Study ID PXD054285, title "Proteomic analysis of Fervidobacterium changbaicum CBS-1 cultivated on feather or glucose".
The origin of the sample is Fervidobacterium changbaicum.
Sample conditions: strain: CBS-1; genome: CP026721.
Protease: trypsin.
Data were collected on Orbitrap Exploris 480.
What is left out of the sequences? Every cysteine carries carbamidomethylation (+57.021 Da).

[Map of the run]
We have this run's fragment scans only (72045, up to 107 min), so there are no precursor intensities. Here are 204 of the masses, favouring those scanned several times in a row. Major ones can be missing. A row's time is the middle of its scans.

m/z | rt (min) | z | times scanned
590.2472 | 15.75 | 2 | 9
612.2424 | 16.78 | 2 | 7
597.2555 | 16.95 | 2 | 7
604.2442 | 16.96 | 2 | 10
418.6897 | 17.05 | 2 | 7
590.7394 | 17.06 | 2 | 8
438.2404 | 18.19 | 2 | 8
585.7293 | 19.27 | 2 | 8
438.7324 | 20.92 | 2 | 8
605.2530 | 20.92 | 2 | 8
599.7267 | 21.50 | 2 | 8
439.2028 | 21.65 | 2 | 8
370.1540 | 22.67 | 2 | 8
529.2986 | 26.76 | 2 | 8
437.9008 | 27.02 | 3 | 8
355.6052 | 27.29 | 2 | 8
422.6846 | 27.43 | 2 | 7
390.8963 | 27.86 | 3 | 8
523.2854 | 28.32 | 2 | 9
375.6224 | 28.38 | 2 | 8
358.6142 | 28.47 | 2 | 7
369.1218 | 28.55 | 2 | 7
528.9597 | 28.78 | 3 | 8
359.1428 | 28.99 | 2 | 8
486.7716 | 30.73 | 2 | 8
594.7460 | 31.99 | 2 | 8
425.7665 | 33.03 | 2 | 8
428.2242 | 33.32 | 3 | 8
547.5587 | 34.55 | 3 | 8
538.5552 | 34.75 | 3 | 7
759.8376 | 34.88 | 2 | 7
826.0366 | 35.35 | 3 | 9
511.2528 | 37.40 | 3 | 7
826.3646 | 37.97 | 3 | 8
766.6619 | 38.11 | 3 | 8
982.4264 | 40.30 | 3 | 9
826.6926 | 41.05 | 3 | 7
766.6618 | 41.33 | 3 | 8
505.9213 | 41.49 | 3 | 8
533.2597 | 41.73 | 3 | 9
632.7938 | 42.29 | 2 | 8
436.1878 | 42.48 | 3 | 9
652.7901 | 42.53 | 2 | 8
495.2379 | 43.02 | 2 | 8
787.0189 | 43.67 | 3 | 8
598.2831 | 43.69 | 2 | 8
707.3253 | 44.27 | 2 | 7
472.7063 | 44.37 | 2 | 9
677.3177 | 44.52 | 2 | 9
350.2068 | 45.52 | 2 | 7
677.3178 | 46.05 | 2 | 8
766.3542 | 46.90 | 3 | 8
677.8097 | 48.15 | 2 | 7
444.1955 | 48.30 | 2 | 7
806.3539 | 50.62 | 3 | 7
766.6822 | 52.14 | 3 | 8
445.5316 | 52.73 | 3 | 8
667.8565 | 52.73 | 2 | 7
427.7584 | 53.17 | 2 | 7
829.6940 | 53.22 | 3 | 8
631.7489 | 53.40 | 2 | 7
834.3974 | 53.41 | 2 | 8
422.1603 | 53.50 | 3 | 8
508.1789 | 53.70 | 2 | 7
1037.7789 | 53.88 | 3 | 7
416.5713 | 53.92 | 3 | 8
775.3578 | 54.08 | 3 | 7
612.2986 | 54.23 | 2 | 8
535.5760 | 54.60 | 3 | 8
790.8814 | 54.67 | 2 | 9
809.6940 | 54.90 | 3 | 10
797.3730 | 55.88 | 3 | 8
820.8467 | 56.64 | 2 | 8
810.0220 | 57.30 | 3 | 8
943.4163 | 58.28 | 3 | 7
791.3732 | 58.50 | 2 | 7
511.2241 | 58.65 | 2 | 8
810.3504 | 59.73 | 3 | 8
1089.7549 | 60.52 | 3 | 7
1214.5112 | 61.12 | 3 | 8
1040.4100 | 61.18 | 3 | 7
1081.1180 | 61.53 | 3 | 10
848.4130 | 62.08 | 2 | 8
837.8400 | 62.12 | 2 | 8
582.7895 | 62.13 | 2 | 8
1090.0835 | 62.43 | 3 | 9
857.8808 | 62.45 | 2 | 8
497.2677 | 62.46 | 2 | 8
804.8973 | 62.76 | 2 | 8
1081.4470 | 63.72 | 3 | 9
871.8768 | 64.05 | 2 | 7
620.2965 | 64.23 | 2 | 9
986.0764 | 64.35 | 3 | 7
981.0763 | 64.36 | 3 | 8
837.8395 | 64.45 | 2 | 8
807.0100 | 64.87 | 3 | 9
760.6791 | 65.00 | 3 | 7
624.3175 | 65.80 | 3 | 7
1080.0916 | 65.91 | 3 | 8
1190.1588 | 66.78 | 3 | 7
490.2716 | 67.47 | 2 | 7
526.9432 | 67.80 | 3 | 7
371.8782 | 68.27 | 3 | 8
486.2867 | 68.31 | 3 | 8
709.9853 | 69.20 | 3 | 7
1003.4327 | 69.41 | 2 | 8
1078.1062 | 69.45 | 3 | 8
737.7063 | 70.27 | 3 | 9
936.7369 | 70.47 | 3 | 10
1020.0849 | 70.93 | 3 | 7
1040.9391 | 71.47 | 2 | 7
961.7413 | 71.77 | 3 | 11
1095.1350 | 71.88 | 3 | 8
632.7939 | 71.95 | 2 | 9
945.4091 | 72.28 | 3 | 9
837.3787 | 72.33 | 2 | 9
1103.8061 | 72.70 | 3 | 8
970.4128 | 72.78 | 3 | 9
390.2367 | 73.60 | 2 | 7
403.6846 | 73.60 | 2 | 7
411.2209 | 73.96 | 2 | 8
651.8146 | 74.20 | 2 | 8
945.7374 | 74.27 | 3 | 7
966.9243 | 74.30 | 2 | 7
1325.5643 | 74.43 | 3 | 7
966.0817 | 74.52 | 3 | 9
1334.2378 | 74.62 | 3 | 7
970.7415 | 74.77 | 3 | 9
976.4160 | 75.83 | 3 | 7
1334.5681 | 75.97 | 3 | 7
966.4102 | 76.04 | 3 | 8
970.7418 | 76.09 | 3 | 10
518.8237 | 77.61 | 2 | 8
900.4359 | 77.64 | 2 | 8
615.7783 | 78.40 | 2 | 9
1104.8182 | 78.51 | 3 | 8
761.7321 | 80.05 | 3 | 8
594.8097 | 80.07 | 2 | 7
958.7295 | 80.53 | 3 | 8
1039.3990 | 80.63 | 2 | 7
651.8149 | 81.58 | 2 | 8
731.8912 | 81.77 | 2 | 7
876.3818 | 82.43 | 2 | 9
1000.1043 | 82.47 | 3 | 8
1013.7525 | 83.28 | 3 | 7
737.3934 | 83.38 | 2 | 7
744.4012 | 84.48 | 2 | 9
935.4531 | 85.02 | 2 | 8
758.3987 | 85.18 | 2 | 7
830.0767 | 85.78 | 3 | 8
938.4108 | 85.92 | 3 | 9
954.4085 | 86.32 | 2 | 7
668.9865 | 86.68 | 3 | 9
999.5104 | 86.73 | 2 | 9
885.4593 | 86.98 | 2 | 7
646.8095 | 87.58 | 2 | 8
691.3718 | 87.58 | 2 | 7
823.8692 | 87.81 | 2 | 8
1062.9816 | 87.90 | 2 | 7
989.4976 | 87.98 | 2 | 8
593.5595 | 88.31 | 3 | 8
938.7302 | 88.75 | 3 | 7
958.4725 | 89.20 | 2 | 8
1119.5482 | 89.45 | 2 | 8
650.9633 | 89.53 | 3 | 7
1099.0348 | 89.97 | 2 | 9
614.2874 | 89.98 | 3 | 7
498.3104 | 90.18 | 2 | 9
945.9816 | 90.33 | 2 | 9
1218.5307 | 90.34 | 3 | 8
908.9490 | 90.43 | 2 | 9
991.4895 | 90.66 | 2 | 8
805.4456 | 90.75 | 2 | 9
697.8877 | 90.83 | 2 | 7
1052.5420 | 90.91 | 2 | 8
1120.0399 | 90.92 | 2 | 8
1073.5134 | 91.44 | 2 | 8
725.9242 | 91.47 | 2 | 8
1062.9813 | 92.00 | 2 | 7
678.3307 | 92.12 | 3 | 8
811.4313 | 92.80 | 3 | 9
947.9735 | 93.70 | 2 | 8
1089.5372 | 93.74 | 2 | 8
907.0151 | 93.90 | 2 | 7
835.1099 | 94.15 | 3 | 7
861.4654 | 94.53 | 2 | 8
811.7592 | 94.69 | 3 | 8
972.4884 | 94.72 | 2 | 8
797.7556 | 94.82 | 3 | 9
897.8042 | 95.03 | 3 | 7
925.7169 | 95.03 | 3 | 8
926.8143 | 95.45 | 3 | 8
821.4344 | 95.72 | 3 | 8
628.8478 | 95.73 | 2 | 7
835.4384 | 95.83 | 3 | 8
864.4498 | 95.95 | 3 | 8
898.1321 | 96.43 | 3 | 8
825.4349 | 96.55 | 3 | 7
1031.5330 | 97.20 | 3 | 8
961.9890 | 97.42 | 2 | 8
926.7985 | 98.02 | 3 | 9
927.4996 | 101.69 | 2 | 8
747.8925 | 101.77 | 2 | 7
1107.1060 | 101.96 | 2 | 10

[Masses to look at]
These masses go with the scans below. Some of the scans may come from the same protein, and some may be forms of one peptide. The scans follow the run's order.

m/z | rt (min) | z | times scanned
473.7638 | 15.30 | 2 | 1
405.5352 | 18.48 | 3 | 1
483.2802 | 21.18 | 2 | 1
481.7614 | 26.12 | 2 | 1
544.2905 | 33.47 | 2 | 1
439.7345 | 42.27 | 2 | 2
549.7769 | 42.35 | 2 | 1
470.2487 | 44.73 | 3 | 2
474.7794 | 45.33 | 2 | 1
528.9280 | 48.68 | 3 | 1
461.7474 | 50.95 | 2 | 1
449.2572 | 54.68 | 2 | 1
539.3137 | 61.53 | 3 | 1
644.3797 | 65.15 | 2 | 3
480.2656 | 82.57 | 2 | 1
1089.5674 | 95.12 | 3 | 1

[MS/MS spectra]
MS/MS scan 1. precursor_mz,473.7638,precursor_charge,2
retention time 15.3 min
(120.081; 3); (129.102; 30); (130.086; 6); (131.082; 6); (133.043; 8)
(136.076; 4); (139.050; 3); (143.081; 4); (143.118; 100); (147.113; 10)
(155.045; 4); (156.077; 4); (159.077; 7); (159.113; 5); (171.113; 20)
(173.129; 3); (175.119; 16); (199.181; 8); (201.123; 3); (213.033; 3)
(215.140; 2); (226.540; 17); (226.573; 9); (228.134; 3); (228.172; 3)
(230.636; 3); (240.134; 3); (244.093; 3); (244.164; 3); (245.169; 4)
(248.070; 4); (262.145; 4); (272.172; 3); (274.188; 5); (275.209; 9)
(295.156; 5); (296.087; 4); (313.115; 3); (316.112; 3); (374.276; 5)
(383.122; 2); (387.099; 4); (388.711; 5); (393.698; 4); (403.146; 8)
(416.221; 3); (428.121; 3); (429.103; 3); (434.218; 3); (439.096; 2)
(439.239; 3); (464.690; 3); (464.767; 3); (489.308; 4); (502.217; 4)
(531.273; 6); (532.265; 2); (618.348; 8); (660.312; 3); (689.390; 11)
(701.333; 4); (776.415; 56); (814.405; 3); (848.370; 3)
Ion assignments:
147.11: y1 +K
275.21: y2 +K
374.28: y3 +V
489.31: y4 +D
618.35: y5 +E
689.39: y6 +A
776.42: y7 +S
388.71: y7++
171.11: b2 +GI
129.10: y1-H2O
130.09: y1-NH3
240.13: b3-H2O
143.12: a2
464.77: precursor-H2O++
131.08: internal SA-CO
159.08: internal SA
173.13: internal IS-CO
201.12: internal IS
228.17: internal VK
316.11: internal AED
403.15: internal SAED
Putative peptide: GISAEDVKK 0.99
Protein: Triosephosphate isomerase (tpiA, A0ABX5QTV0)

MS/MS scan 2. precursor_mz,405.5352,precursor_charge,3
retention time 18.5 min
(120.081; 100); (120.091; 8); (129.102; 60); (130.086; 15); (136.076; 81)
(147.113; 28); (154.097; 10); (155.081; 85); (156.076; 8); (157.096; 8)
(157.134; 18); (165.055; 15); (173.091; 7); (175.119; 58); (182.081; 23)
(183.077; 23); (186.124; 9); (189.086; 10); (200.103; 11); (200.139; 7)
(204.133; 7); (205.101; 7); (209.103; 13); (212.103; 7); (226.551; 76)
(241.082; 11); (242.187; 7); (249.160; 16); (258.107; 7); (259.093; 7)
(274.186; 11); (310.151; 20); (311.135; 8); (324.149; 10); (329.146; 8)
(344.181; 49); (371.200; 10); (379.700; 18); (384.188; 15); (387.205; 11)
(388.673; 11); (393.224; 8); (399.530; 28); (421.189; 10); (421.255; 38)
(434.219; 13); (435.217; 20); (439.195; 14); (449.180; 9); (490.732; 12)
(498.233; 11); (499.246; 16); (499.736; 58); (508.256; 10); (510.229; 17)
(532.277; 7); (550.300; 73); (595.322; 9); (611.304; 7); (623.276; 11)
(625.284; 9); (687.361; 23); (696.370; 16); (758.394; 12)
Ion assignments:
175.12: y1 +R
274.19: y2 +V
421.26: y3 +F
550.30: y4 +E
687.36: y5 +H
344.18: y5++
758.39: y6 +A
379.70: y6++
508.26: y8++ +QE
200.10: b2 +QA
435.22: y7-H2O++
499.25: y8-H2O++
499.74: y8-NH3++
183.08: b2-NH3
310.15: b3-H2O
311.14: b3-NH3
439.20: b4-H2O
510.23: b5-H2O
324.15: b6-H2O++
388.67: b7-H2O++
399.53: precursor-H2O+++
209.10: internal AH
258.11: internal QE
329.15: internal AQE
120.08: immonium F
Putative peptide: QAQEAHEFVR 0.99
Protein: Triosephosphate isomerase (tpiA, A0ABX5QTV0)

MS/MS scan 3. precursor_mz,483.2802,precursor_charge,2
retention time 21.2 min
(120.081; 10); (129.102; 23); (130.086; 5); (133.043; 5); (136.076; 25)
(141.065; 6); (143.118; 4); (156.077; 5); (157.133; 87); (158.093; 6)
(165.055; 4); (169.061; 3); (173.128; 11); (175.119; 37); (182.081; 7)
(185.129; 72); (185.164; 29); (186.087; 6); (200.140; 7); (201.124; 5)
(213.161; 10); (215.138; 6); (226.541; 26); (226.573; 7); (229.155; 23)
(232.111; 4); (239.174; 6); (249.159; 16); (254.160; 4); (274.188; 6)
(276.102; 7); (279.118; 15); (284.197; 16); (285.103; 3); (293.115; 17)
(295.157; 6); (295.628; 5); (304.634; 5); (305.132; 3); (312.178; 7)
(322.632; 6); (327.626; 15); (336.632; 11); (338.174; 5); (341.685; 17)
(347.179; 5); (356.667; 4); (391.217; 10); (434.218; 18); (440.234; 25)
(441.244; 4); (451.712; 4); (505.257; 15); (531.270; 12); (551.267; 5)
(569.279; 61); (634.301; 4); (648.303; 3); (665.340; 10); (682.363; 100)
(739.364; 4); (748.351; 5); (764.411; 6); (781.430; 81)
Ion assignments:
175.12: y1 +R
312.18: y2 +H
440.23: y3 +Q
569.28: y4 +E
682.36: y5 +I
341.69: y5++
781.43: y6 +V
391.22: y6++
185.13: b2 +AL
284.20: b3 +V
158.09: y1-NH3
551.27: y4-H2O
665.34: y5-NH3
764.41: y6-NH3
157.13: a2
185.16: internal LV-CO
213.16: internal LV
Putative peptide: ALVIEQHR 0.99
Protein: UDP-galactopyranose mutase (glf, A0ABX5QST5)

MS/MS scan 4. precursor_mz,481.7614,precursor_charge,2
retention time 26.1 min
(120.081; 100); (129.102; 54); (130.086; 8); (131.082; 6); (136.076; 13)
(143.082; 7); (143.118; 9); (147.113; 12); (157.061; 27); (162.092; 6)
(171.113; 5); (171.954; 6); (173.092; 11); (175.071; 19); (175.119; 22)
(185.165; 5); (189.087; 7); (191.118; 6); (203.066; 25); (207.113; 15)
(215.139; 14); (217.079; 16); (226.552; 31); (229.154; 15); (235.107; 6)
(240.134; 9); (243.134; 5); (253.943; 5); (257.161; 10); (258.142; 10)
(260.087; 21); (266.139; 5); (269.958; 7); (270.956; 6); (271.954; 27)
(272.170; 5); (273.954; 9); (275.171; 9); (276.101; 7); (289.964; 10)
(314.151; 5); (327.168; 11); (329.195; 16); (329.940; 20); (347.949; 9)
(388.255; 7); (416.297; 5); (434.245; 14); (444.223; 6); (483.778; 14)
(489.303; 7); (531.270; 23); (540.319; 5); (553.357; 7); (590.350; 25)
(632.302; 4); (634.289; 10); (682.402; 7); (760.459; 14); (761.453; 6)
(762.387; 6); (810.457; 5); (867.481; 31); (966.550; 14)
Ion assignments:
147.11: y1 +K
275.17: y2 +Q
388.26: y3 +I
489.30: y4 +T
590.35: y5 +T
760.46: y7 +GL
203.07: b2 +SD
260.09: b3 +G
129.10: y1-H2O
130.09: y1-NH3
257.16: y2-H2O
258.14: y2-NH3
175.07: a2
Putative peptide: SDGLTTIQK 0.99
Protein: FlgD Ig-like domain-containing protein (CBS1_07810, A0ABX5QTQ2)

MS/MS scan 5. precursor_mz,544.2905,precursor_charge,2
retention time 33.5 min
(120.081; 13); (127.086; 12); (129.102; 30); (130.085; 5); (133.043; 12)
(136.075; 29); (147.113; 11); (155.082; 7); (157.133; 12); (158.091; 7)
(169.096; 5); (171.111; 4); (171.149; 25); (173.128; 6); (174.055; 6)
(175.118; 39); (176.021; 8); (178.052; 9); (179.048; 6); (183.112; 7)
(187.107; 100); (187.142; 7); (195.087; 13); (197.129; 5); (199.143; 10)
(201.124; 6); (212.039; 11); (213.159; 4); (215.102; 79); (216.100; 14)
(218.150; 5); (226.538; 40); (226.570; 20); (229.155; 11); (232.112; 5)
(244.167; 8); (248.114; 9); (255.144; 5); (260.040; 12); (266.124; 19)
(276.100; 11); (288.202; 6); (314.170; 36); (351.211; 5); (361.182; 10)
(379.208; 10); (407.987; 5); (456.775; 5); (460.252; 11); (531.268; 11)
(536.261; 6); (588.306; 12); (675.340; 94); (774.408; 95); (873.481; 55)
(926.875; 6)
Ion assignments:
175.12: y1 +R
361.18: y3 +GE
460.25: y4 +V
588.31: y5 +Q
675.34: y6 +S
774.41: y7 +V
873.48: y8 +V
215.10: b2 +DV
314.17: b3 +V
158.09: y1-NH3
187.11: a2
171.15: internal VV-CO
199.14: internal VV
Putative peptide: DVVVSQVGER 0.99
Protein: UDP-galactopyranose mutase (glf, A0ABX5QST5)

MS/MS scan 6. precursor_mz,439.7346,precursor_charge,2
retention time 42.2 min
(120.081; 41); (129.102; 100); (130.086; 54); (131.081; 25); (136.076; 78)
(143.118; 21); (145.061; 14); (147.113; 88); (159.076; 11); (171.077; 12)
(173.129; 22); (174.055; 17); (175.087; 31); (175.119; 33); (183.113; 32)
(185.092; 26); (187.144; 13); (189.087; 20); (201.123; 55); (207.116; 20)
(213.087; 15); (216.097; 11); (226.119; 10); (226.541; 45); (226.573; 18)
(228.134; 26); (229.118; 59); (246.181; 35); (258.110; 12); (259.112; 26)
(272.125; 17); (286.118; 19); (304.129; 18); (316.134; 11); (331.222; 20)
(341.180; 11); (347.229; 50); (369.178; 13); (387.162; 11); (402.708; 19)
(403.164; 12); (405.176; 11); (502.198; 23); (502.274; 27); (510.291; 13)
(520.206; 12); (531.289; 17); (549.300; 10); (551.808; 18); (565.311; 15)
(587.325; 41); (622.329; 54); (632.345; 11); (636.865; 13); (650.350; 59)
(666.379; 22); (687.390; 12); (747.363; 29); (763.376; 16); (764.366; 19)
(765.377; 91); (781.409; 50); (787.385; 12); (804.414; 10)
Ion assignments:
147.11: y1 +K
246.18: y2 +V
347.23: y3 +T
510.29: y4 +Y
666.38: y6 +GV
781.41: y7 +D
213.09: b2 +PD
369.18: b4 +GV
129.10: y1-H2O
130.09: y1-NH3
185.09: a2
341.18: a4
272.13: internal DGV
136.08: immonium Y
Putative peptide: PDGVYTVK 0.99
Protein: FlgD Ig-like domain-containing protein (CBS1_07810, A0ABX5QTQ2)

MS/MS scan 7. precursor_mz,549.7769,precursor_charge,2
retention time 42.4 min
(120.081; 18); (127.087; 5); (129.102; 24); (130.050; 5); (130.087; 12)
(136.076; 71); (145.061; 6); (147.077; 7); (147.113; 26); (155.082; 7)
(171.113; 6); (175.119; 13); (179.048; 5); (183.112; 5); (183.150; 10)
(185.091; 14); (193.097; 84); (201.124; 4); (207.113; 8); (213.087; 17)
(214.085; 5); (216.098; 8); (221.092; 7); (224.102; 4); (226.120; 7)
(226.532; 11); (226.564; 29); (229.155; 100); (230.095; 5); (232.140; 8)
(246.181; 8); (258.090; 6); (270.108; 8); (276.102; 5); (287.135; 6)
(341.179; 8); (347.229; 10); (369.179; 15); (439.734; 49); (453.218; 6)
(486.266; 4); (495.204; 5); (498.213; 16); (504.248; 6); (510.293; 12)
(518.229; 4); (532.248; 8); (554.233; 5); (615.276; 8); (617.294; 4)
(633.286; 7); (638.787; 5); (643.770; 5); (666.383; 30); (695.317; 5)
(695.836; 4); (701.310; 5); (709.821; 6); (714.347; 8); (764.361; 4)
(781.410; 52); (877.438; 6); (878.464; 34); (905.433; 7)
Compared with scan 6, this peptide measures about 220.08 Da heavier. Recurring here: that scan's y1, y2, y3, y4, y6 and y7.
Ion assignments:
147.11: y1 +K
246.18: y2 +V
347.23: y3 +T
510.29: y4 +Y
666.38: y6 +GV
781.41: y7 +D
878.46: y8 +P
439.73: y8++
221.09: b2 +GY
129.10: y1-H2O
130.09: y1-NH3
229.16: y2-NH3
193.10: a2
183.11: internal TV-H2O
185.09: internal PD-CO
201.12: internal TV
213.09: internal PD
270.11: internal PDG
369.18: internal PDGV
633.29: internal PDGVYT
136.08: immonium Y
Putative peptide: GYPDGVYTVK 0.99
Protein: FlgD Ig-like domain-containing protein (CBS1_07810, A0ABX5QTQ2)

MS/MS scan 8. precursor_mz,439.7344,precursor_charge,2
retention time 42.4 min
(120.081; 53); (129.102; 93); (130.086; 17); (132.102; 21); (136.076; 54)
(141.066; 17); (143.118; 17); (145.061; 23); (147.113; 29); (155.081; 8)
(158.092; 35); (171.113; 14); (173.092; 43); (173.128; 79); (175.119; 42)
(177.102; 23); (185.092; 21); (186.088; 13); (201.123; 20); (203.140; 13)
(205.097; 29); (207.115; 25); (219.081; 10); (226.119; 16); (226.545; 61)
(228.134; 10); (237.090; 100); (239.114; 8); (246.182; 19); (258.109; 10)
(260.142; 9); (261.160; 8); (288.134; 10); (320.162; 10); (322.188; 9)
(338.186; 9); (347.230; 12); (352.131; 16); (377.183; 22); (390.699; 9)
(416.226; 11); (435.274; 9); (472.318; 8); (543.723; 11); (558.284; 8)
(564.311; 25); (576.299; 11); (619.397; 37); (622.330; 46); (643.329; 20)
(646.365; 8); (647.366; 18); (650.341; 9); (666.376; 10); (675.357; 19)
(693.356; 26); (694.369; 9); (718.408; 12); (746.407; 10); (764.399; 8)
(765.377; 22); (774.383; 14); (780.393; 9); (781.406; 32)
Same precursor as scan 6 and at about the same time. The peaks in common include scan 6's y1, y2, y3, y6 and y7.
Ion assignments:
147.11: y1 +K
246.18: y2 +V
347.23: y3 +T
666.38: y6 +GVY
781.41: y7 +D
129.10: y1-H2O
130.09: y1-NH3
185.09: a2
136.08: immonium Y
Putative peptide: PDGVYTVK 0.75
Protein: FlgD Ig-like domain-containing protein (CBS1_07810, A0ABX5QTQ2), if the peptide is right

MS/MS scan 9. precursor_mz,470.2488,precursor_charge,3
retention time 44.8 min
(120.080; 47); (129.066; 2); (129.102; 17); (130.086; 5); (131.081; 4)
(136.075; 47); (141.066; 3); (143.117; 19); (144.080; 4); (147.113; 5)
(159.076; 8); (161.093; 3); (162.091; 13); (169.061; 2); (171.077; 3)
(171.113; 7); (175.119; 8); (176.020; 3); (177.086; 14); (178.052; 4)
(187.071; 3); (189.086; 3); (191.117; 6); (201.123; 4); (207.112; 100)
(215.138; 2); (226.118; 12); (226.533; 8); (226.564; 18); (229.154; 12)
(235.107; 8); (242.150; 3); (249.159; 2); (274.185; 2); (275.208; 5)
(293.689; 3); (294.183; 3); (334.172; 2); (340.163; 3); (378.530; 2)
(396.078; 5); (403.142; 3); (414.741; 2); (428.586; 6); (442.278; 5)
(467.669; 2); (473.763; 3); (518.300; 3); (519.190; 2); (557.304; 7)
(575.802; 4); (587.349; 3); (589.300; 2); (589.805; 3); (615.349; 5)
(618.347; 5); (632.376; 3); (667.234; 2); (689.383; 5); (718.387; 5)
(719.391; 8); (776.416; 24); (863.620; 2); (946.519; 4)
Against scan 1, the neutral mass is about 462.21 Da heavier. Shared peaks include that scan's y1, y2, y5, y6 and y7.
Ion assignments:
147.11: y1 +K
275.21: y2 +K
618.35: y5 +EDV
689.38: y6 +A
776.42: y7 +S
946.52: y9 +GI
473.76: y9++
187.07: b2 +EG
129.10: y1-H2O
130.09: y1-NH3
169.06: b2-H2O
159.08: a2
136.08: immonium Y
Putative peptide: EGLYGISAEDVKK 0.99
Protein: Triosephosphate isomerase (tpiA, A0ABX5QTV0)

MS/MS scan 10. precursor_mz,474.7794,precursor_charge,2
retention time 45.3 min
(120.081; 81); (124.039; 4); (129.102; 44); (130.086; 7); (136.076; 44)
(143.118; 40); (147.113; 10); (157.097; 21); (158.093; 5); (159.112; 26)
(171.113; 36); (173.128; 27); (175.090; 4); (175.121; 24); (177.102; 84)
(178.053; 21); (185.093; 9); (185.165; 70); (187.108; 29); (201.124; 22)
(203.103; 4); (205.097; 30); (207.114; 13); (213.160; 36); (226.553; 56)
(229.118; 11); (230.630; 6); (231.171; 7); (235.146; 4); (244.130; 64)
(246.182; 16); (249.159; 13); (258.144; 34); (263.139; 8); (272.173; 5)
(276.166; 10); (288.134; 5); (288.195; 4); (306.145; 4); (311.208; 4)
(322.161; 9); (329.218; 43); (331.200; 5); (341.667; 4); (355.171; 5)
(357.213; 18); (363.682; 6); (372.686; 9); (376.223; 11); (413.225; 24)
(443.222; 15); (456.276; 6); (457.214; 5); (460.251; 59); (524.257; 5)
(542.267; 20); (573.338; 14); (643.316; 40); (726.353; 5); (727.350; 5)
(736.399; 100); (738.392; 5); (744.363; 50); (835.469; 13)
Ion assignments:
175.12: y1 +R
276.17: y2 +T
460.25: y4 +PS
230.63: y4++
573.34: y5 +I
736.40: y6 +Y
835.47: y7 +V
213.16: b2 +IV
376.22: b3 +Y
158.09: y1-NH3
443.22: y4-NH3
185.17: a2
136.08: immonium Y
Putative peptide: IVYIPSTR 0.99
Protein: FlgD Ig-like domain-containing protein (CBS1_07810, A0ABX5QTQ2)

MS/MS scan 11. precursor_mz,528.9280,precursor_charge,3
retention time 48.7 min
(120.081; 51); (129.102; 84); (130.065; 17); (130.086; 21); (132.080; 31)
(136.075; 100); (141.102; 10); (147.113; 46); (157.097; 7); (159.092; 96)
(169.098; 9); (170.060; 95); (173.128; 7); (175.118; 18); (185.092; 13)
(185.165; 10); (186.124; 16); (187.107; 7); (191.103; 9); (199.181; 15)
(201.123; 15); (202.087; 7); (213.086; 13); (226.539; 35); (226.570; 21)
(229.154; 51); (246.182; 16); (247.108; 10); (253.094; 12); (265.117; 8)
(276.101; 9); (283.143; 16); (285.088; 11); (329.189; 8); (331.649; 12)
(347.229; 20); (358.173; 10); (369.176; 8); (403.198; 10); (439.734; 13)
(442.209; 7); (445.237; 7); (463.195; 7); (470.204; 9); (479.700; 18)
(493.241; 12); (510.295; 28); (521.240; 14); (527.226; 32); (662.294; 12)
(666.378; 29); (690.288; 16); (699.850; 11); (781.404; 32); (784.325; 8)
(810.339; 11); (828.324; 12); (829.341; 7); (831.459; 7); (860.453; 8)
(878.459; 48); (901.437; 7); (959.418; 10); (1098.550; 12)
Relative to scan 7, the neutral mass is about 486.22 Da heavier. The peaks in common include scan 7's y1, y2, y3, y4, y6, y7, y8 and y8++.
Ion assignments:
147.11: y1 +K
246.18: y2 +V
347.23: y3 +T
510.30: y4 +Y
666.38: y6 +GV
781.40: y7 +D
878.46: y8 +P
439.73: y8++
1098.55: y10 +GY
699.85: y13++ +DGK
129.10: y1-H2O
130.09: y1-NH3
229.15: y2-NH3
860.45: y8-H2O
470.20: b4-NH3
527.23: b5-NH3
690.29: b6-NH3
479.70: b9-H2O++
157.10: internal GV
173.13: internal TV-CO
185.09: internal PD-CO
186.12: internal GK
201.12: internal TV
213.09: internal PD
247.11: internal YT-H2O
265.12: internal YT
358.17: internal DGKG
369.18: internal PDGV
136.08: immonium Y
159.09: immonium W
Putative peptide: WDGKGYPDGVYTVK 0.99
Protein: FlgD Ig-like domain-containing protein (CBS1_07810, A0ABX5QTQ2)

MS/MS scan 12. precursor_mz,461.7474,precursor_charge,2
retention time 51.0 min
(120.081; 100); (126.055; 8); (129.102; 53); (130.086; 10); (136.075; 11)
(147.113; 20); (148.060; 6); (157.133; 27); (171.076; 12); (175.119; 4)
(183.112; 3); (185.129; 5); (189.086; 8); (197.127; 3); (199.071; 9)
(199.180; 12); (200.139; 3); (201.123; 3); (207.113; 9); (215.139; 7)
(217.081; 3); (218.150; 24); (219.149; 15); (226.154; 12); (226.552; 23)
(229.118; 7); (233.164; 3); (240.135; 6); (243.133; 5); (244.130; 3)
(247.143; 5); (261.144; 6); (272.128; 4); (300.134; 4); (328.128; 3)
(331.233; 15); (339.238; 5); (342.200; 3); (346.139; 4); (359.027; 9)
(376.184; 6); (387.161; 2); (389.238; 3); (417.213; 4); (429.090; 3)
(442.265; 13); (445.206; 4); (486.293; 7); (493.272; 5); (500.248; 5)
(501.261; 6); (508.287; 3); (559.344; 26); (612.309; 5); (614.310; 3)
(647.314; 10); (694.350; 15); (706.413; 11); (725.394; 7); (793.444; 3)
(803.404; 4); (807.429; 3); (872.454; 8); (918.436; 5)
Ion assignments:
147.11: y1 +K
218.15: y2 +A
331.23: y3 +L
559.34: y5 +VE
706.41: y6 +F
793.44: y7 +S
217.08: b2 +ES
129.10: y1-H2O
130.09: y1-NH3
200.14: y2-H2O
201.12: y2-NH3
442.27: y4-H2O
199.07: b2-H2O
346.14: b3-H2O
445.21: b4-H2O
189.09: a2
342.20: internal VEL
376.18: internal FVE
120.08: immonium F
Putative peptide: ESFVELAK 0.99
Protein: Triosephosphate isomerase (tpiA, A0ABX5QTV0)

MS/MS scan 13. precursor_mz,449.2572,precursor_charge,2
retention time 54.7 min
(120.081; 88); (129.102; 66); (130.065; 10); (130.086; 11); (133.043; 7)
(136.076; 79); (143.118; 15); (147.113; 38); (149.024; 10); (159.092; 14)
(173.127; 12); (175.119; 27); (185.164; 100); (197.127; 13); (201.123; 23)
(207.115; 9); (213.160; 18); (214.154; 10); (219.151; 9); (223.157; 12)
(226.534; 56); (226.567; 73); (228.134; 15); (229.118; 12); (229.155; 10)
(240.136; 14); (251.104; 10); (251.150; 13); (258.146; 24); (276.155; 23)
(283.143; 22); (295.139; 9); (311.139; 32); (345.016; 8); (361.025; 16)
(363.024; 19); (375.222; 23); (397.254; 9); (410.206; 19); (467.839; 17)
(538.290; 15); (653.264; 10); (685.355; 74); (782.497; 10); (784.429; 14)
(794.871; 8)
Ion assignments:
147.11: y1 +K
276.16: y2 +E
375.22: y3 +V
538.29: y4 +Y
685.36: y5 +F
784.43: y6 +V
213.16: b2 +IV
129.10: y1-H2O
130.09: y1-NH3
258.15: y2-H2O
185.16: a2
201.12: internal VE-CO
229.12: internal VE
283.14: internal FY-CO
311.14: internal FY
410.21: internal VFY
120.08: immonium F
136.08: immonium Y
Putative peptide: IVFYVEK 0.99
Protein: FlgD Ig-like domain-containing protein (CBS1_07810, A0ABX5QTQ2)

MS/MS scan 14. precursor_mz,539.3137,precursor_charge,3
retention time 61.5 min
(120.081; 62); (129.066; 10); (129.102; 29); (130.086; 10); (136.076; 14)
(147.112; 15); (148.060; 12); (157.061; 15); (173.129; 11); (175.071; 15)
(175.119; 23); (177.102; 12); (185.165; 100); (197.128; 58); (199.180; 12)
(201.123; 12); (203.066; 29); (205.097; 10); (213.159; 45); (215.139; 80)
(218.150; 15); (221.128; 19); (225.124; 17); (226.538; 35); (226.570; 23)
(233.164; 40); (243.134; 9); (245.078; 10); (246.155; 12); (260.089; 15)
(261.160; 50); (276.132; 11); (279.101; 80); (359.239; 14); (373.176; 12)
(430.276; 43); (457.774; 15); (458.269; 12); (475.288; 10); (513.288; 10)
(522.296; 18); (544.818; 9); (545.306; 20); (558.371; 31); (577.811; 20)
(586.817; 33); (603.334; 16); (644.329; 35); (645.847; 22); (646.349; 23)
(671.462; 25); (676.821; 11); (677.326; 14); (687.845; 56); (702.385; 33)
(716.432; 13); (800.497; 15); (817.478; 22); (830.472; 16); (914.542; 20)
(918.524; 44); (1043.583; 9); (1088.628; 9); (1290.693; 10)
Ion assignments:
147.11: y1 +K
218.15: y2 +A
475.29: y4 +KE
716.43: y6 +IQ
817.48: y7 +T
918.52: y8 +T
1088.63: y10 +GL
544.82: y10++
1290.69: y12 +SD
645.85: y12++
702.39: y13++ +L
213.16: b2 +VL
129.10: y1-H2O
130.09: y1-NH3
201.12: y2-NH3
185.17: a2
260.09: internal SDG
646.35: y12++ 13C
Putative peptide: VLLSDGLTTIQKEAK 0.99
Protein: FlgD Ig-like domain-containing protein (CBS1_07810, A0ABX5QTQ2)
Likely co-fragmented peptide: ELSDEENELKALAR/3 at m/z 539.61, with y1 175.12, b2 243.13, y2 246.16, y3 359.24, y4 430.28, y5 558.37, y7 800.50, y8 914.54, y9 1043.58

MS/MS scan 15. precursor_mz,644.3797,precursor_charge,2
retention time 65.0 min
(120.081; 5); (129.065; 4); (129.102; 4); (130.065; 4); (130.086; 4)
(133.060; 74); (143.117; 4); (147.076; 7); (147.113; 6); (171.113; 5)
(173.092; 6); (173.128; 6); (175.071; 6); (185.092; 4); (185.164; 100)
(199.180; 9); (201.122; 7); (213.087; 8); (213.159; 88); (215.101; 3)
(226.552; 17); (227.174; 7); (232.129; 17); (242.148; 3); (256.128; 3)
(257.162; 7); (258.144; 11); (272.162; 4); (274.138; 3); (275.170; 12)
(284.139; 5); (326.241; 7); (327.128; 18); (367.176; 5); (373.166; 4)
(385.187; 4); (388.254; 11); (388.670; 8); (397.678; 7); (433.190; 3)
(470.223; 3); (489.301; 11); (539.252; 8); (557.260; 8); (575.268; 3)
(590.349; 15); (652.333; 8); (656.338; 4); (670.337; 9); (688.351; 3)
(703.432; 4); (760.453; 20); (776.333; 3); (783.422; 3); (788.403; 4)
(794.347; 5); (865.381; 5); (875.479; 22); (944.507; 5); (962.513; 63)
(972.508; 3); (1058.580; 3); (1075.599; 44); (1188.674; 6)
Relative to scan 4, this peptide measures about 325.24 Da heavier. Shared peaks include that scan's y1, y2, y3, y4, y5 and y7.
Ion assignments:
147.11: y1 +K
275.17: y2 +Q
388.25: y3 +I
489.30: y4 +T
590.35: y5 +T
703.43: y6 +L
760.45: y7 +G
875.48: y8 +D
962.51: y9 +S
1075.60: y10 +L
1188.67: y11 +L
213.16: b2 +VL
326.24: b3 +L
129.10: y1-H2O
130.09: y1-NH3
257.16: y2-H2O
258.14: y2-NH3
944.51: y9-H2O
185.16: a2
143.12: internal GL-CO
171.11: internal GL
173.13: internal LS-CO
199.18: internal LL-CO
201.12: internal LS
227.17: internal LL
242.15: internal IQ
Putative peptide: VLLSDGLTTIQK 0.99
Protein: FlgD Ig-like domain-containing protein (CBS1_07810, A0ABX5QTQ2)

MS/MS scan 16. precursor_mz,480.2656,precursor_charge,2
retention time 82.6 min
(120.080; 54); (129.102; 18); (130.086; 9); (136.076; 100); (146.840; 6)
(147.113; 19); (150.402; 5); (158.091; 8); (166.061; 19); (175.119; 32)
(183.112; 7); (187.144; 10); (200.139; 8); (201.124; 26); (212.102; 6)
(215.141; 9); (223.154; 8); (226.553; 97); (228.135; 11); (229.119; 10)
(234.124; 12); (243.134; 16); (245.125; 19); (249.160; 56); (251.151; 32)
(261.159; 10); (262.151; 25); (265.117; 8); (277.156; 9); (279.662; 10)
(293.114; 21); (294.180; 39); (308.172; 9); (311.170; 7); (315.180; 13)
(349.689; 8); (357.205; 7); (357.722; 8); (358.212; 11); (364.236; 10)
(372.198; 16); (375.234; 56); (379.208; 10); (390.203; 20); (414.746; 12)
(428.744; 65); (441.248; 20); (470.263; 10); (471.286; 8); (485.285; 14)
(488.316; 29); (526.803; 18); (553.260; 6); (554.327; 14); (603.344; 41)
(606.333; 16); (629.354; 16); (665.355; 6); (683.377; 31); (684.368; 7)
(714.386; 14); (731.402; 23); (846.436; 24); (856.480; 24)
Ion assignments:
147.11: y1 +K
294.18: y2 +F
441.25: y3 +F
554.33: y4 +L
683.38: y5 +E
846.44: y6 +Y
277.16: b2 +LY
129.10: y1-H2O
130.09: y1-NH3
665.36: y5-H2O
249.16: a2
390.20: internal ELF
553.26: internal YELF
120.08: immonium F
136.08: immonium Y
Putative peptide: LYELFFK 0.99
Protein: UDP-galactopyranose mutase (glf, A0ABX5QST5)

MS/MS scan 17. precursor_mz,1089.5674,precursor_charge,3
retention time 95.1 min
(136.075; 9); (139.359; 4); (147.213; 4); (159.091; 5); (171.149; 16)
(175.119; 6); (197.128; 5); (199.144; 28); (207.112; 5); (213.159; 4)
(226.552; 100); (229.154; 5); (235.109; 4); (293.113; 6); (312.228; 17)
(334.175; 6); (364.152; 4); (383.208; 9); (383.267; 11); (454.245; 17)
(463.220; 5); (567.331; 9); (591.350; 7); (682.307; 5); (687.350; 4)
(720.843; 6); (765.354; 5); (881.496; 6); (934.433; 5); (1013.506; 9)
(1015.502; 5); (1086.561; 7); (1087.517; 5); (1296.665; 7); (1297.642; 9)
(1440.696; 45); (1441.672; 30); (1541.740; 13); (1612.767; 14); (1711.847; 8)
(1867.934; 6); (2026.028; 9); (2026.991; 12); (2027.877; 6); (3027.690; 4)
Ion assignments:
175.12: y1 +R
687.35: y5
1015.50: y8 +QEA
1440.70: y12
720.84: y12++
1541.74: y13 +T
1612.77: y14 +A
1711.85: y15 +V
1867.93: y17 +GV
2026.03: y19 +GT
1013.51: y19++
1296.67: y24++
199.14: b2 +VV
312.23: b3 +I
383.27: b4 +A
171.15: a2
197.13: internal PV
207.11: internal AY-CO
213.16: internal VI
235.11: internal AY
293.11: internal YE
364.15: internal AYE
383.21: internal PVW
454.25: internal PVWA
567.33: internal PVWAI
136.08: immonium Y
159.09: immonium W
Putative peptide: VVIAYEPVWAIGTGVVATPEQAQEAHEFVR 0.90
Protein: Triosephosphate isomerase (tpiA, A0ABX5QTV0)

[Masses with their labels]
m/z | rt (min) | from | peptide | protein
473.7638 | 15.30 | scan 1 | GISAEDVKK | tpiA
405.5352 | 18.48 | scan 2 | QAQEAHEFVR | tpiA
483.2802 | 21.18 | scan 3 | ALVIEQHR | glf
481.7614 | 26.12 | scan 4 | SDGLTTIQK | FlgD Ig-like domain-containing protein (A0ABX5QTQ2)
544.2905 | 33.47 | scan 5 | DVVVSQVGER | glf
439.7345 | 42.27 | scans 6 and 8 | PDGVYTVK | FlgD Ig-like domain-containing protein (A0ABX5QTQ2)
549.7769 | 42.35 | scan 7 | GYPDGVYTVK | FlgD Ig-like domain-containing protein (A0ABX5QTQ2)
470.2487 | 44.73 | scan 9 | EGLYGISAEDVKK | tpiA
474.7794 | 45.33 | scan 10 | IVYIPSTR | FlgD Ig-like domain-containing protein (A0ABX5QTQ2)
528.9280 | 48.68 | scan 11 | WDGKGYPDGVYTVK | FlgD Ig-like domain-containing protein (A0ABX5QTQ2)
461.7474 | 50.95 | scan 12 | ESFVELAK | tpiA
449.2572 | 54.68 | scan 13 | IVFYVEK | FlgD Ig-like domain-containing protein (A0ABX5QTQ2)
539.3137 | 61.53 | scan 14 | VLLSDGLTTIQKEAK | FlgD Ig-like domain-containing protein (A0ABX5QTQ2)
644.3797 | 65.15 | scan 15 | VLLSDGLTTIQK | FlgD Ig-like domain-containing protein (A0ABX5QTQ2)
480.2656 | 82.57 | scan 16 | LYELFFK | glf
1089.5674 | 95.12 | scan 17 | VVIAYEPVWAIGTGVVATPEQAQEAHEFVR | tpiA

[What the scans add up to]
- Scans 1, 2, 9, 12 and 17: 5 peptides of Triosephosphate isomerase (tpiA, A0ABX5QTV0). These scans cover residues 138-180 and 229-236 of its 243 residues.
- Scans 3, 5 and 16: 3 peptides of UDP-galactopyranose mutase (glf, A0ABX5QST5). These scans cover residues 28-35 and 137-153 of its 369 residues.
- Scans 4, 6, 7, 10, 11, 13, 14 and 15: 8 peptides of FlgD Ig-like domain-containing protein (CBS1_07810, A0ABX5QTQ2). These scans cover residues 111-117, 121-128 and 264-292 of its 326 residues. Scan 8 may belong here too.